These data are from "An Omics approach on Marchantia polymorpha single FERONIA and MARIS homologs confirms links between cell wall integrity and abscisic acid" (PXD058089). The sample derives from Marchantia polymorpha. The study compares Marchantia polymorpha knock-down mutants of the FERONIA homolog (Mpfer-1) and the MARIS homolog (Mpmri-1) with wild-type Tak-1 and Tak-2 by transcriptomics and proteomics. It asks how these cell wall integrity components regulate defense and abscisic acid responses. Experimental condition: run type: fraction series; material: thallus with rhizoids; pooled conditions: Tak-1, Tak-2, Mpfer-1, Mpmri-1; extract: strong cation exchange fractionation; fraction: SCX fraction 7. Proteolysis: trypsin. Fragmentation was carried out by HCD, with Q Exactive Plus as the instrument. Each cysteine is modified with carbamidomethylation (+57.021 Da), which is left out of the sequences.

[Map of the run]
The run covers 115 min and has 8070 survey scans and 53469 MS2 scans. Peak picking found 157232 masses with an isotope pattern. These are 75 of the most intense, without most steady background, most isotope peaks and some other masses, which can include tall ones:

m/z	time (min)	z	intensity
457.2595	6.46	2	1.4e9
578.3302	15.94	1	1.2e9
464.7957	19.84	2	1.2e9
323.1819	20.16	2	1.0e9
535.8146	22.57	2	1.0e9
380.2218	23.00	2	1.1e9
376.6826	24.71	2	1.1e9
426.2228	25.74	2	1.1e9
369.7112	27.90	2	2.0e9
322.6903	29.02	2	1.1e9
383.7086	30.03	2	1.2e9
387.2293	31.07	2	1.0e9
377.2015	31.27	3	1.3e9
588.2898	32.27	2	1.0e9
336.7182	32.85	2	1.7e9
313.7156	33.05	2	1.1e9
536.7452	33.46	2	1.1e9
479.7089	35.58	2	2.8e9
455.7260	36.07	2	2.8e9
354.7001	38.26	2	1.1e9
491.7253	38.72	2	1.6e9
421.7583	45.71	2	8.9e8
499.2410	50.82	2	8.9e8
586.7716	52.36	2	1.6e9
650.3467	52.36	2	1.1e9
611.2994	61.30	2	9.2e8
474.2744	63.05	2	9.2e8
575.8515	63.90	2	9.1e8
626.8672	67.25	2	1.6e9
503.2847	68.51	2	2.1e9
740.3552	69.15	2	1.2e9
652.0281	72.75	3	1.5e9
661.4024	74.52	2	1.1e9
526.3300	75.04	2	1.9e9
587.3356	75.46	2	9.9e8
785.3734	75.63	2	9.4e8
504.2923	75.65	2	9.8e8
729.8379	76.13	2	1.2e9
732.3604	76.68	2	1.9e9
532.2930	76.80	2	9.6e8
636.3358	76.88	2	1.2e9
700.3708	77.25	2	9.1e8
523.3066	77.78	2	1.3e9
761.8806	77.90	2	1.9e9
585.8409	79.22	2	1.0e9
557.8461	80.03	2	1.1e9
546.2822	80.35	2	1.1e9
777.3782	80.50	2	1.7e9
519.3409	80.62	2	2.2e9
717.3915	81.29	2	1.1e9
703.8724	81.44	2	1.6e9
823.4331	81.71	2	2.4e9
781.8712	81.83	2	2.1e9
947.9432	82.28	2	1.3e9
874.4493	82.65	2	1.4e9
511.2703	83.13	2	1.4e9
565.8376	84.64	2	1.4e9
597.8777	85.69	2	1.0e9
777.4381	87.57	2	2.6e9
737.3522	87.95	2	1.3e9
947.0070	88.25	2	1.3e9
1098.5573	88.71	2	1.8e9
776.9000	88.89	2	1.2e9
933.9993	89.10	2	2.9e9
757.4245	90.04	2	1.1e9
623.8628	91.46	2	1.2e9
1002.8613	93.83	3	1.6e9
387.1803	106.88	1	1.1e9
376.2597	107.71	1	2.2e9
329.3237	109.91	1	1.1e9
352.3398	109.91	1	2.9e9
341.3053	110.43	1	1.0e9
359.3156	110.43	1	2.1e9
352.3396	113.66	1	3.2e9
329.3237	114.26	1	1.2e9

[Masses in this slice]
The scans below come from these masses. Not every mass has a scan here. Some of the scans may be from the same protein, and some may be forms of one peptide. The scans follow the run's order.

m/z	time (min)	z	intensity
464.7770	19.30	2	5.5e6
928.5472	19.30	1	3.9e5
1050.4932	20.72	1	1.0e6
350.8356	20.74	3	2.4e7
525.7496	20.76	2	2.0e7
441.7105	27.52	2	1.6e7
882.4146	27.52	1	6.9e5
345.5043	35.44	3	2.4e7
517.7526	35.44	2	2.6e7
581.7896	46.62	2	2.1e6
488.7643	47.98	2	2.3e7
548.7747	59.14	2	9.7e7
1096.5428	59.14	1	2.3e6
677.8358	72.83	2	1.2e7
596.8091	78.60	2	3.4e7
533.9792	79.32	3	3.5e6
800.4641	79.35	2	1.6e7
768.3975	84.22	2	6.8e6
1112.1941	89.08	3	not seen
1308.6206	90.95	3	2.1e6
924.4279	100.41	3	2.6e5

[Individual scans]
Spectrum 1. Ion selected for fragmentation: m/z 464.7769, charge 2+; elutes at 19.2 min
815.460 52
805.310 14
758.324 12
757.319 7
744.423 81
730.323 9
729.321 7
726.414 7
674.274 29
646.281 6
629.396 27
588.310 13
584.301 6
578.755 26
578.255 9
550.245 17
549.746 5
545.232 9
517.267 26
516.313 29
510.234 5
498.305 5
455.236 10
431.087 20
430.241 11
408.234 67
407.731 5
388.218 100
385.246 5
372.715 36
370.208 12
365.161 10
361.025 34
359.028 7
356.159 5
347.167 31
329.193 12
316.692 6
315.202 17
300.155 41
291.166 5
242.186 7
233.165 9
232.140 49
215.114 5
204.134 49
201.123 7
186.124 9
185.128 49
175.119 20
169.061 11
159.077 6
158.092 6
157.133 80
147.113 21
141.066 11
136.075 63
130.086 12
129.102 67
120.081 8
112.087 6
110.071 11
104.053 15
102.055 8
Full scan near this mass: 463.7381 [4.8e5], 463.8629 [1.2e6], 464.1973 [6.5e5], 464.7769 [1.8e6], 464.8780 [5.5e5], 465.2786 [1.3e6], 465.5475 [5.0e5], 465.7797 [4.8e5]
Identified fragments:
y4 388.218
y7 744.423
a2 157.133
y8^2 408.234
y1-H2O 129.102
y8 815.460
y2 204.134
b2 185.128
b3 300.155
y7^2 372.715
y5 516.313
y6 629.396
y1 147.113
y6^2 315.202
y4-H2O 370.208
y1-NH3 130.086
y2-H2O 186.124
y7-H2O 726.414
int LK 242.186
y5-H2O 498.305
y3 291.166
Top hit: LADLKPSGK (confidence 0.99)

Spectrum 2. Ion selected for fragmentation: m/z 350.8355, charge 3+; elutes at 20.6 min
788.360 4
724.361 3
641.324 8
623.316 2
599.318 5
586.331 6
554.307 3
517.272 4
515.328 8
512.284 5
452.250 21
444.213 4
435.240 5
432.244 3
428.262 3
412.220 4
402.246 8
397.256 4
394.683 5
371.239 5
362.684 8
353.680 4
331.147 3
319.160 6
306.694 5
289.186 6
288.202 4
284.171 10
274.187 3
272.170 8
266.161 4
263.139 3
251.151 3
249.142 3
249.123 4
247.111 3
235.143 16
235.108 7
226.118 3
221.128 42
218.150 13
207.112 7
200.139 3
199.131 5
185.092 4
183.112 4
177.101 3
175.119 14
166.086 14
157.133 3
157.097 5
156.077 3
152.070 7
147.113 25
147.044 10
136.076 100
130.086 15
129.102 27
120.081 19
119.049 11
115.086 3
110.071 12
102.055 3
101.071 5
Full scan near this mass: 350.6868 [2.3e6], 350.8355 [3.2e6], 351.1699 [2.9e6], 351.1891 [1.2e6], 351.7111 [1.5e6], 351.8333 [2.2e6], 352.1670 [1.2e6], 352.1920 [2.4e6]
Identified fragments:
imm. Y 136.076
y1-H2O 129.102
y1 147.113
a2 235.143
y1-NH3 130.086
imm. H 110.071
y2 284.171
y6-CH4SO^2 362.684
y5 641.324
y3^2 199.131
y4 512.284
y6^2 394.683
y3 397.256
y2-H2O 266.161
y7-CH4SO^2 412.220
y7^2 444.213
y6 788.360
imm. E 102.055
y6-CH4SO 724.361
b2 263.139
y5-H2O 623.316
Top hit: YVM[Oxidation]EDLHK (confidence 0.99)

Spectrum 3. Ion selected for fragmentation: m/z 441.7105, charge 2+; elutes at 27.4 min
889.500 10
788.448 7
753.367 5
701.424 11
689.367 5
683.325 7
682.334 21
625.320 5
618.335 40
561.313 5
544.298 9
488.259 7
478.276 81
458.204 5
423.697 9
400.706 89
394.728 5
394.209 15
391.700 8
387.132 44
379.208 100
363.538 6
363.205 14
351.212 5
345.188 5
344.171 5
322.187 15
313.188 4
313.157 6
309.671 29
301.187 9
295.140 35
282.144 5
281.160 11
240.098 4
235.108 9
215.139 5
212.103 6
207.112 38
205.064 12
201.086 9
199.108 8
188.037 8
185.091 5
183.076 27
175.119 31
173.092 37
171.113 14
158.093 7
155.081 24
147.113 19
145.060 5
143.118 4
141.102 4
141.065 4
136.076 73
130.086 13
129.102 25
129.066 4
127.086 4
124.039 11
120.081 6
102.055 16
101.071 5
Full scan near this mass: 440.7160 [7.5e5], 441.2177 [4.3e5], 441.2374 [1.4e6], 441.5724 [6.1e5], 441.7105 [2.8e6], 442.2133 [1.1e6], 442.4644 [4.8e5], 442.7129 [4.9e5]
Identified fragments:
y3 379.208
y4 478.276
b4-H2O 387.132
y6-CH4SO 618.335
a2 173.092
y1 175.119
b2-H2O 183.076
y6 682.334
a1 102.055
y2 322.187
y5-CH4SO^2 281.160
b2 201.086
y1-NH3 158.093
imm. F 120.081
y5^2 313.157
y5 625.320
y5-CH4SO 561.313
y7 753.367
y7-CH4SO 689.367
b3-H2O 240.098
Top hit: EAGM[Oxidation]VGFR (confidence 0.99)

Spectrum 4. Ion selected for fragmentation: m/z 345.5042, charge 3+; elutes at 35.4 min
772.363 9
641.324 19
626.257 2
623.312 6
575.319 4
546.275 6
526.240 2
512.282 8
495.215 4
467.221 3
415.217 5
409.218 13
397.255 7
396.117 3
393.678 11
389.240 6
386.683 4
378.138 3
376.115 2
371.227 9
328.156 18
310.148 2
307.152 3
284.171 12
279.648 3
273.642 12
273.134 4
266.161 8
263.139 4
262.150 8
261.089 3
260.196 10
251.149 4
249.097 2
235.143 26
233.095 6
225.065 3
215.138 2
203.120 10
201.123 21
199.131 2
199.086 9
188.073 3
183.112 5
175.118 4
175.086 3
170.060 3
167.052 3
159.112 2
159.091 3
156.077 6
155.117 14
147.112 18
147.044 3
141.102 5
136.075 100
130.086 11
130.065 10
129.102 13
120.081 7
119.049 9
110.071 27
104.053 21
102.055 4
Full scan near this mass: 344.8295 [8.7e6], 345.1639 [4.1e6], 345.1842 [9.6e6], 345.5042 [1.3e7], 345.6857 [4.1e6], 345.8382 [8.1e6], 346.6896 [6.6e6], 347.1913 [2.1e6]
Against scan 2, the neutral mass is about 15.99 Da lighter. Shared peaks include that scan's b2, y1, y2, y3, y3^2, y4 and y5. Moved by the same mass, divided by the ion's charge: that scan's y6 to 772.363, y6^2 to 386.683.
Identified fragments:
imm. Y 136.075
imm. H 110.071
a2 235.143
imm. M 104.053
y5 641.324
y1 147.112
y1-H2O 129.102
y2 284.171
y1-NH3 130.086
y6 772.363
y4 512.282
y2-H2O 266.161
y3 397.255
y5-H2O 623.312
int ME-CO 233.095
imm. E 102.055
int EDLH 495.215
int LH 251.149
y6^2 386.683
b2 263.139
int ME 261.089
y3^2 199.131
int MED 376.115
Top hit: YVMEDLHK (confidence 0.99)

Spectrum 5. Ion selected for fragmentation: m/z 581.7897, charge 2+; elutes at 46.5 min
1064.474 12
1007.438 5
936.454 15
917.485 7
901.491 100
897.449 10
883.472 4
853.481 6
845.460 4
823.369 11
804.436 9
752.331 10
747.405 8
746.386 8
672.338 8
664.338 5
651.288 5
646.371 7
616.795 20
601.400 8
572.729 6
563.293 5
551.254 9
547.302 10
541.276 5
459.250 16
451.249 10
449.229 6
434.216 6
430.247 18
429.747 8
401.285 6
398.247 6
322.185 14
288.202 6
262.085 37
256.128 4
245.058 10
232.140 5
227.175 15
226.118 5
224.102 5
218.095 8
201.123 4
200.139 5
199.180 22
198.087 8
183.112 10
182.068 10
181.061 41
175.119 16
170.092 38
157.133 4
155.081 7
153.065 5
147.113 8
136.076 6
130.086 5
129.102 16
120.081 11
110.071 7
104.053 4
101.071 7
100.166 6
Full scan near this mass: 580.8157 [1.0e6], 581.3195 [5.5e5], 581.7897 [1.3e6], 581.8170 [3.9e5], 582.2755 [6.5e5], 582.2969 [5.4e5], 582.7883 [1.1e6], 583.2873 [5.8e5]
Identified fragments:
y9 901.491
b2 262.085
y1 175.119
y5 547.302
y9^2 451.249
b2-NH3 245.058
y8 804.436
b2-CH4SO 198.087
y6 646.371
y4 434.216
y2 232.140
int PGT 256.128
y9-H2O 883.472
imm. M 104.053
Top hit: NM[Oxidation]PGTVIAMGR (confidence 0.99)

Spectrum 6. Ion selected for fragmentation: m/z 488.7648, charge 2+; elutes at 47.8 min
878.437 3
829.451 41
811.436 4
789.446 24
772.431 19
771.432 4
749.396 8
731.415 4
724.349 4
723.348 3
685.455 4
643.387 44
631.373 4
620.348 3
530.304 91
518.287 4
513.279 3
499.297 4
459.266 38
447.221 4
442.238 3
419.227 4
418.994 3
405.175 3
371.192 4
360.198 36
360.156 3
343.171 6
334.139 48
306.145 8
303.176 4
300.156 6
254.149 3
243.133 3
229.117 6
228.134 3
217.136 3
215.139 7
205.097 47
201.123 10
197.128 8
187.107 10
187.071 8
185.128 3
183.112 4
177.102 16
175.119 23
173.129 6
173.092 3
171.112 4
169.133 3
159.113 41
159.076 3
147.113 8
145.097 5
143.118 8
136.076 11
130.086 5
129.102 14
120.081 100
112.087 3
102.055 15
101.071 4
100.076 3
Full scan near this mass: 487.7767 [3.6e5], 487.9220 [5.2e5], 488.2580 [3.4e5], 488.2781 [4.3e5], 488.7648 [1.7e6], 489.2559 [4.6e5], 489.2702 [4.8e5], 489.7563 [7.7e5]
Identified fragments:
imm. F 120.081
y5 530.304
b3 334.139
b2 205.097
y6 643.387
y8 829.451
y4 459.266
y3 360.198
y1 175.119
y7 772.431
a2 177.102
imm. E 102.055
int GE 187.071
int AV-CO 143.118
a3 306.145
int EI-CO 215.139
int GEI 300.156
y3-NH3 343.171
int AV 171.112
a4 419.227
b4 447.221
imm. Q 101.071
int GEIA 371.192
y8-H2O 811.436
y2 303.176
y4-NH3 442.238
int IA 185.128
int GE-CO 159.076
imm. R-NH3 112.087
int AVG 228.134
y5-NH3 513.279
int EI 243.133
Top hit: FGEIAVGQR (confidence 0.99)

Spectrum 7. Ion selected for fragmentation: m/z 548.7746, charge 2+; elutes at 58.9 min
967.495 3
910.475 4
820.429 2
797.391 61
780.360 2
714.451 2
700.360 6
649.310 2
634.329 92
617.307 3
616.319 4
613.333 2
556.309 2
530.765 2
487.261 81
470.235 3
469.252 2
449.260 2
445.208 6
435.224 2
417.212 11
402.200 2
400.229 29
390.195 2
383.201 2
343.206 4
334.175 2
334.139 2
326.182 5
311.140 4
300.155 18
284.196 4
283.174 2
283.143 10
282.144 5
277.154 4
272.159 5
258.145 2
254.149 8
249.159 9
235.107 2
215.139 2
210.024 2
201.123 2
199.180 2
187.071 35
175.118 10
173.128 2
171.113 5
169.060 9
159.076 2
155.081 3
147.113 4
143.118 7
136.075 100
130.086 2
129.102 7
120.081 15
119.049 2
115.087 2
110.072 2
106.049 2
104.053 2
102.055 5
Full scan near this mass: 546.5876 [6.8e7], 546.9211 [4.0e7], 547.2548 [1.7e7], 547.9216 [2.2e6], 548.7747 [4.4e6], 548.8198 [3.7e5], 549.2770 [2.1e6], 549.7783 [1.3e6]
Identified fragments:
imm. Y 136.075
y6 634.329
y5 487.261
y7 797.391
b2 187.071
y4 400.229
b3 300.155
imm. F 120.081
int YF-CO 283.143
y1 175.118
int LY-CO 249.159
b2-H2O 169.060
b4-H2O 445.208
b3-H2O 282.144
a3 272.159
y3-NH3 326.182
a1 102.055
y3 343.206
y6-H2O 616.319
int YF 311.140
y8 910.475
int LY 277.154
y6-NH3 617.307
y9 967.495
y5-NH3 470.235
int GP 155.081
y7-H2O^2 390.195
a2 159.076
y5-H2O 469.252
int GLY 334.175
int FS 235.107
y4-NH3 383.201
y7-NH3 780.360
Top hit: EGLYFSGPAR (confidence 0.99)
Probable second peptide in the scan: GILISGPPGTGK [z=2] - y1 147.113, b2 171.113, b3 284.196, y6 556.309, y7 613.333, y8 700.360

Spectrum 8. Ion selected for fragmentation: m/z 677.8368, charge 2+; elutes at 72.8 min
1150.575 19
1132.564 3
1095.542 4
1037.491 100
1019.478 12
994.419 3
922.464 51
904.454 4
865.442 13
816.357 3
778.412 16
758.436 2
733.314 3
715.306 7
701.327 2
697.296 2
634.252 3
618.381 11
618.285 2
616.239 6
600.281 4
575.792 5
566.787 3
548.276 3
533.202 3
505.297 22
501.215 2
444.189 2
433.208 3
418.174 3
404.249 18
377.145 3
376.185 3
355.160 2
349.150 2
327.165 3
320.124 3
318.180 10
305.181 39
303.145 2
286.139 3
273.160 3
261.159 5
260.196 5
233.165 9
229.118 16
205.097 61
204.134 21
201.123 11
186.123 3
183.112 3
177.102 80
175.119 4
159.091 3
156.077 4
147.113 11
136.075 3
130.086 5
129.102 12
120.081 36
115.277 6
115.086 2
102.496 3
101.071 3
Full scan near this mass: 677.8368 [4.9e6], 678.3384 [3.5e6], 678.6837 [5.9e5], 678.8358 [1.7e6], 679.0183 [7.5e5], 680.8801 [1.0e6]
Identified fragments:
y10 1037.491
a2 177.102
b2 205.097
y9 922.464
y3 305.181
imm. F 120.081
y5 505.297
y2 204.134
y11 1150.575
y4 404.249
int ID 229.118
y7 778.412
y8 865.442
y1-H2O 129.102
y10-H2O 1019.478
y1 147.113
y6 618.381
int TV 201.123
b3 318.180
int FI-CO 233.165
int FI 261.159
y1-NH3 130.086
y11^2 575.792
y9-H2O 904.454
b4 433.208
y2-H2O 186.123
int FID 376.185
y11-H2O 1132.564
y11-H2O^2 566.787
int TV-H2O 183.112
int IDG 286.139
int GSCL 418.174
Top hit: GFIDGSCLTVTGK (confidence 0.99)

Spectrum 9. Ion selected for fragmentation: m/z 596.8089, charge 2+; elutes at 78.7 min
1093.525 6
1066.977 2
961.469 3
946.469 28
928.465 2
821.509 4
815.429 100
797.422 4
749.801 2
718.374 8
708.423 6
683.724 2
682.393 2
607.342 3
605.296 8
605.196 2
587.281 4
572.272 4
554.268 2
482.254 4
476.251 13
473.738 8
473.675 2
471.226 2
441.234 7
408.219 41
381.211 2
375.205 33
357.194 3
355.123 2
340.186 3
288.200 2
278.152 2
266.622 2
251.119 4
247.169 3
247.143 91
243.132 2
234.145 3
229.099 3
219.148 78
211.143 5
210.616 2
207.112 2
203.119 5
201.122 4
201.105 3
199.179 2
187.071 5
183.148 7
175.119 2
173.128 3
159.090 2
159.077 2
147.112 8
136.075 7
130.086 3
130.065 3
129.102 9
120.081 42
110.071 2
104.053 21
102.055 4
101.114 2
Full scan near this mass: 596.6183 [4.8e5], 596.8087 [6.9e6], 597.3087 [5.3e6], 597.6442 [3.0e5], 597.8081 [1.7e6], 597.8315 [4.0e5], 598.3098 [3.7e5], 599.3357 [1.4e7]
Identified fragments:
y7 815.429
b2 247.143
a2 219.148
imm. F 120.081
y7^2 408.219
y3 375.205
y8 946.469
imm. M 104.053
y4 476.251
y1-H2O 129.102
y1 147.112
y6 718.374
y8^2 473.738
y5 605.296
int PL-CO 183.148
int PLET 441.234
int PL 211.143
y7-H2O 797.422
imm. E 102.055
y5-H2O 587.281
y1-NH3 130.086
int PLE 340.186
int MP 229.099
int MP-CO 201.105
y3-H2O 357.194
y8-H2O 928.465
int LE 243.132
y2 278.152
int MPLE 471.226
Top hit: VFMPLETPMK (confidence 0.99)

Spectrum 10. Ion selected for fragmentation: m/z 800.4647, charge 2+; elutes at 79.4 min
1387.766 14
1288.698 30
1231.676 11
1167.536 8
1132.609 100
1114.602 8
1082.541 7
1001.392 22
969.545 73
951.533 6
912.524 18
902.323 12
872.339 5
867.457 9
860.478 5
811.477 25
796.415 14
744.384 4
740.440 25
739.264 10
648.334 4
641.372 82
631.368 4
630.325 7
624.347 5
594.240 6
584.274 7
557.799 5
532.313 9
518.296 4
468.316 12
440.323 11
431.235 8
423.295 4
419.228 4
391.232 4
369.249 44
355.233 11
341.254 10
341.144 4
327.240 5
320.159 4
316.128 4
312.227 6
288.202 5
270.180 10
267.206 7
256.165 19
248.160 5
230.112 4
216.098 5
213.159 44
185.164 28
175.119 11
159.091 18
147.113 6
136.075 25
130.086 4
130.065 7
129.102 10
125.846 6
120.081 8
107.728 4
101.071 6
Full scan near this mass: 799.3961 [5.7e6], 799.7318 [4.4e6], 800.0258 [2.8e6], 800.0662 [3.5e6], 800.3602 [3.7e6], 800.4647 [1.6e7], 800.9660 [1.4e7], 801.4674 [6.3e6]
Identified fragments:
y11 1132.609
y6 641.372
y10 969.545
b4 369.249
b2 213.159
y13 1288.698
a2 185.164
imm. Y 136.075
y7 740.440
y8 811.477
int VVG 256.165
y9 912.524
y14 1387.766
b5 468.316
int VVGV 355.233
a5 440.323
y1 175.119
y12 1231.676
a4 341.254
y4 431.235
y11-H2O 1114.602
b3 312.227
imm. Q 101.071
y10-H2O 951.533
b9 860.478
y6-NH3 624.347
y11-H2O^2 557.799
int VGVY 419.228
int GTA 230.112
int GVY 320.159
Top hit: IVVGVYGTAVPIGAQR (confidence 0.99)

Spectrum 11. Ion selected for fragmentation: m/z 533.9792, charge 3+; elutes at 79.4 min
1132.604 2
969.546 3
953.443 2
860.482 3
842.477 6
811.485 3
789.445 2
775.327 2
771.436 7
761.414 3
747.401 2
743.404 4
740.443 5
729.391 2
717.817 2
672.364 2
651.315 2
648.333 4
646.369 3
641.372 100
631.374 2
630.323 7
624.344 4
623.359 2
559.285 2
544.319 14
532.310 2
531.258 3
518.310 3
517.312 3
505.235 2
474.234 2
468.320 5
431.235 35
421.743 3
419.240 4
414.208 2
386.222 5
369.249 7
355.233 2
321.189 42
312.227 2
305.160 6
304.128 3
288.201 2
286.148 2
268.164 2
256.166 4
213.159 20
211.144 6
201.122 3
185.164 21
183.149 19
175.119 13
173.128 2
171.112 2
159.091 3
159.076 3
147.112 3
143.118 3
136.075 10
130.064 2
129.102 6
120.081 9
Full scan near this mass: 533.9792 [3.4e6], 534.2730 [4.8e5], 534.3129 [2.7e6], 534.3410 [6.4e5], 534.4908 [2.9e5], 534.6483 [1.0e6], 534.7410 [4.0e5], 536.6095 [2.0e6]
Same neutral mass as scan 10, in a different charge state and at about the same time. Shared peaks include scan 10's b9, y1, y4, y6, y7, y8, y10 and y11.
Identified fragments:
y6 641.372
y6^2 321.189
y4 431.235
a2 185.164
b2 213.159
int PI-CO 183.149
y5 544.319
y1 175.119
imm. Y 136.075
b4 369.249
b8-H2O 771.436
int PI 211.144
b9-H2O 842.477
b5 468.320
y7 740.443
int VVG 256.166
y6-NH3 624.344
int AV-CO 143.118
int GT 159.076
y8 811.485
y10 969.546
b9 860.482
int VVGV 355.233
y2-NH3 286.148
b6 631.374
b8 789.445
y11 1132.604
int AV 171.112
y4-NH3 414.208
b3 312.227
int AVP 268.164
Top hit: IVVGVYGTAVPIGAQR (confidence 0.99)

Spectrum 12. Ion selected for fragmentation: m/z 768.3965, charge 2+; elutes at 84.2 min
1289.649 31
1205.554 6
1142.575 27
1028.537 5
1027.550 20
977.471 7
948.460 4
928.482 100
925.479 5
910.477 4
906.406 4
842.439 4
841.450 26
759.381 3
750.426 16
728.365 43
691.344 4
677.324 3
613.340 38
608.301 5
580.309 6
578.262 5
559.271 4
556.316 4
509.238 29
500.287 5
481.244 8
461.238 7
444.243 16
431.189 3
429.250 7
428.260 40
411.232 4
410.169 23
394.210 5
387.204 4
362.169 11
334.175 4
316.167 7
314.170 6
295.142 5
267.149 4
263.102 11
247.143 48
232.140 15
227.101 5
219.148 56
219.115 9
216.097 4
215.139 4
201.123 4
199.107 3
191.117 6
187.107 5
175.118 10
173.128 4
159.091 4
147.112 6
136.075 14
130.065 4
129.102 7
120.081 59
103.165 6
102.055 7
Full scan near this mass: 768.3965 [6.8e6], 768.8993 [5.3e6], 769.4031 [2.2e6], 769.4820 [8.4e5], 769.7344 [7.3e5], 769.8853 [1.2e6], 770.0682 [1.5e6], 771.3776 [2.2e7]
Identified fragments:
y9 928.482
imm. F 120.081
a2 219.148
b2 247.143
y7 728.365
y4 428.260
y6 613.340
y12 1289.649
b4 509.238
y11 1142.575
y8 841.450
int FFD 410.169
y10 1027.550
y2 232.140
int FD 263.102
int FDV 362.169
y1 175.118
a4 481.244
a5 580.309
int FF 295.142
b3 394.210
b5 608.301
int VS 187.107
int FF-CO 267.149
y4-NH3 411.232
int SI-CO 173.128
int SI 201.123
y9-H2O 910.477
y5 556.316
b6-H2O 677.324
Top hit: VFFDVSIDGQPVGR (confidence 0.99)

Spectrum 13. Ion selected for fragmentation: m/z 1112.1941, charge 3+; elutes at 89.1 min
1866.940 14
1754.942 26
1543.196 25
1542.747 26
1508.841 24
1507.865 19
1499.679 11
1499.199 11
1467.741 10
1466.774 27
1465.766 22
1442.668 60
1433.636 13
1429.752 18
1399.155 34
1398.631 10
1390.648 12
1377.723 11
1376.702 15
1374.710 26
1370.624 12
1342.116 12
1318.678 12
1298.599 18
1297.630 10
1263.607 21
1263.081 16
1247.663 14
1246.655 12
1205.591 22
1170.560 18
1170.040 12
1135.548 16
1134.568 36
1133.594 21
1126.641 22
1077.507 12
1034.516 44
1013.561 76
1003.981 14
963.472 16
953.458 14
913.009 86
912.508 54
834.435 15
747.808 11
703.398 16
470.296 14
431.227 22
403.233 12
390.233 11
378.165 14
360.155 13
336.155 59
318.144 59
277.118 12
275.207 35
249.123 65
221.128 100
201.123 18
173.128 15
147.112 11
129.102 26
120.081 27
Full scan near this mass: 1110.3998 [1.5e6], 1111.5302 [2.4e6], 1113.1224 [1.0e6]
Identified fragments:
a2 221.128
b2 249.123
y29^2 1442.668
b3 336.155
b3-H2O 318.144
y9 1034.516
y2 275.207
y28^2 1399.155
imm. F 120.081
y1-H2O 129.102
y23^2 1205.591
b4-H2O 431.227
y10 1133.594
y25^2 1298.599
int SL 201.123
y8 963.472
y6 703.398
y24^2 1263.081
y7 834.435
int SL-CO 173.128
y18^2 953.458
y11+i 1247.663
y19^2 1003.981
y29-H2O^2 1433.636
y26^2 1342.116
y27^2 1370.624
y22^2 1170.040
y28-NH3^2 1390.648
y11 1246.655
y20^2 1077.507
y1 147.112
y30^2 1499.199
y3 390.233
Top hit: TFSLSGGSADAANFTGGETN[Deamidated]EALVAEMAELDKK at M+2 (confidence 0.90)

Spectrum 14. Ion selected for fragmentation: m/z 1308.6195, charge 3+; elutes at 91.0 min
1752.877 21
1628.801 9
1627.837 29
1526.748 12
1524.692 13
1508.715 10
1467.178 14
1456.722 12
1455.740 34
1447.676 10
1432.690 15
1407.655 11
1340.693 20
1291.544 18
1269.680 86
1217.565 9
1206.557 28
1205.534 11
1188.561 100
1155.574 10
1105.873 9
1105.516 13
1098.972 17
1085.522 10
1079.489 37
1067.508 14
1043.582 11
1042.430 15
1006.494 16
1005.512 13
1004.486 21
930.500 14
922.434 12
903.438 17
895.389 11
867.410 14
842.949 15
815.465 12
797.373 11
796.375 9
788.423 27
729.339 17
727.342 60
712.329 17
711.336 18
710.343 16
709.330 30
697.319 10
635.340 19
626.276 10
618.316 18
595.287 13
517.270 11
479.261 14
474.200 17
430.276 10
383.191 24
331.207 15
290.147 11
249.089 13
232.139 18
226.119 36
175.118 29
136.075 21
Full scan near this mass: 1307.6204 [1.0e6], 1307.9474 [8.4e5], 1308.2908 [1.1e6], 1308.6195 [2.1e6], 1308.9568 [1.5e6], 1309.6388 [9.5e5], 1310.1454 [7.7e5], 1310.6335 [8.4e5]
Identified fragments:
y12 1269.680
b9 1079.489
y14 1455.740
y1 175.118
y16 1627.837
y13 1340.693
y12^2 635.340
b11 1291.544
y2 232.139
b19^2 1098.972
b18^2 1042.430
y3 331.207
y9 930.500
y8 815.465
b16^2 895.389
y10 1043.582
y4 430.276
Top hit: FSMVEEEARPDPNGTEFM[Oxidation]IVTADAPELDASNLVVGR at M+1 (confidence 0.90)

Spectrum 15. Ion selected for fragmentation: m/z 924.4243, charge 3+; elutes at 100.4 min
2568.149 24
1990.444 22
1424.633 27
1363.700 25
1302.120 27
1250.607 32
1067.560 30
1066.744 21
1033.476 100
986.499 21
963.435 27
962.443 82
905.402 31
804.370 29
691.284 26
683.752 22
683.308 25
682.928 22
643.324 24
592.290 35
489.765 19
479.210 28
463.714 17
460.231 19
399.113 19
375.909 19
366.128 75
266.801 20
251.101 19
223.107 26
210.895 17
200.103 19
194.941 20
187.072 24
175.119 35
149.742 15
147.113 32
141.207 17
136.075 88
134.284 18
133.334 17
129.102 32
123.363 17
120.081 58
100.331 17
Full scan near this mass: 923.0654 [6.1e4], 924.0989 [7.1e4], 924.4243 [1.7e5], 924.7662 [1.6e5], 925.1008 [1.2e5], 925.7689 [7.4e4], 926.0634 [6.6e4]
Identified fragments:
y9 1033.476
imm. Y 136.075
y8 962.443
b3 366.128
imm. F 120.081
y1 175.119
b5 592.290
y6 804.370
b4 479.210
y12 1424.633
a2 223.107
y5 691.284
int GE 187.072
b2 251.101
Top hit: SYDIISAFQ[Deamidated]TYGEYVAGTLEEEER (confidence 0.75) / SYDIISAFQTYGEYVAGTLEEEER at M+1 (confidence 0.15)

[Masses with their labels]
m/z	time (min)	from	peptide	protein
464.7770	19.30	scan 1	LADLKPSGK	dihydroxy-acid dehydratase (A0A176VD05)
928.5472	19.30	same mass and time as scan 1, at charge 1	LADLKPSGK	dihydroxy-acid dehydratase (A0A176VD05)
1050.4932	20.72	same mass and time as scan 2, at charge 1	YVM[Oxidation]EDLHK	dihydroxy-acid dehydratase (A0A176VD05)
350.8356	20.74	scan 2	YVM[Oxidation]EDLHK	dihydroxy-acid dehydratase (A0A176VD05)
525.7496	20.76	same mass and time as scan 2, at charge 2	YVM[Oxidation]EDLHK	dihydroxy-acid dehydratase (A0A176VD05)
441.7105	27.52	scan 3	EAGM[Oxidation]VGFR	dihydroxy-acid dehydratase (A0A176VD05)
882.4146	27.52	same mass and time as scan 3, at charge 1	EAGM[Oxidation]VGFR	dihydroxy-acid dehydratase (A0A176VD05)
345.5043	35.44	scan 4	YVMEDLHK	dihydroxy-acid dehydratase (A0A176VD05)
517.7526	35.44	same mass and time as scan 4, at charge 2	YVMEDLHK	dihydroxy-acid dehydratase (A0A176VD05)
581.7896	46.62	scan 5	NM[Oxidation]PGTVIAMGR	dihydroxy-acid dehydratase (A0A176VD05)
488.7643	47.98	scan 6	FGEIAVGQR	PPIase cyclophilin-type domain-containing protein (A0AAF6BSZ6)
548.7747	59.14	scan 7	EGLYFSGPAR	dihydroxy-acid dehydratase (A0A176VD05)
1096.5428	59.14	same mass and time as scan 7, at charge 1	EGLYFSGPAR	dihydroxy-acid dehydratase (A0A176VD05)
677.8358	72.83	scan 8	GFIDGSCLTVTGK	dihydroxy-acid dehydratase (A0A176VD05)
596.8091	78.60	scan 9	VFMPLETPMK	dihydroxy-acid dehydratase (A0A176VD05)
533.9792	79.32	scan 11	IVVGVYGTAVPIGAQR	PPIase cyclophilin-type domain-containing protein (A0AAF6BSZ6)
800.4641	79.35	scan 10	IVVGVYGTAVPIGAQR	PPIase cyclophilin-type domain-containing protein (A0AAF6BSZ6)
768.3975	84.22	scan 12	VFFDVSIDGQPVGR	PPIase cyclophilin-type domain-containing protein (A0AAF6BSZ6)
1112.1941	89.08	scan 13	TFSLSGGSADAANFTGGETN[Deamidated]EALVAEMAELDKK at M+2	PPIase cyclophilin-type domain-containing protein (A0AAF6BSZ6)
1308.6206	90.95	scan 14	FSMVEEEARPDPNGTEFM[Oxidation]IVTADAPELDASNLVVGR at M+1	PPIase cyclophilin-type domain-containing protein (A0AAF6BSZ6)
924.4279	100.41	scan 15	SYDIISAFQ[Deamidated]TYGEYVAGTLEEEER (uncertain)	dihydroxy-acid dehydratase (A0A176VD05)

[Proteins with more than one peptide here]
- Scans 1, 2, 3, 4, 5, 7, 8, 9 and 15: 8 peptides of dihydroxy-acid dehydratase (AXG93_2482s1050, A0A176VD05). These scans cover residues 258-265, 317-327, 349-372, 495-511, 526-538, 556-565 and 590-599 of its 749 residues.
- Scans 6, 10, 11, 12, 13 and 14: 5 peptides of PPIase cyclophilin-type domain-containing protein (Mp_6g17300, A0AAF6BSZ6). These scans cover residues 102-140, 164-196 and 230-265 of its 326 residues.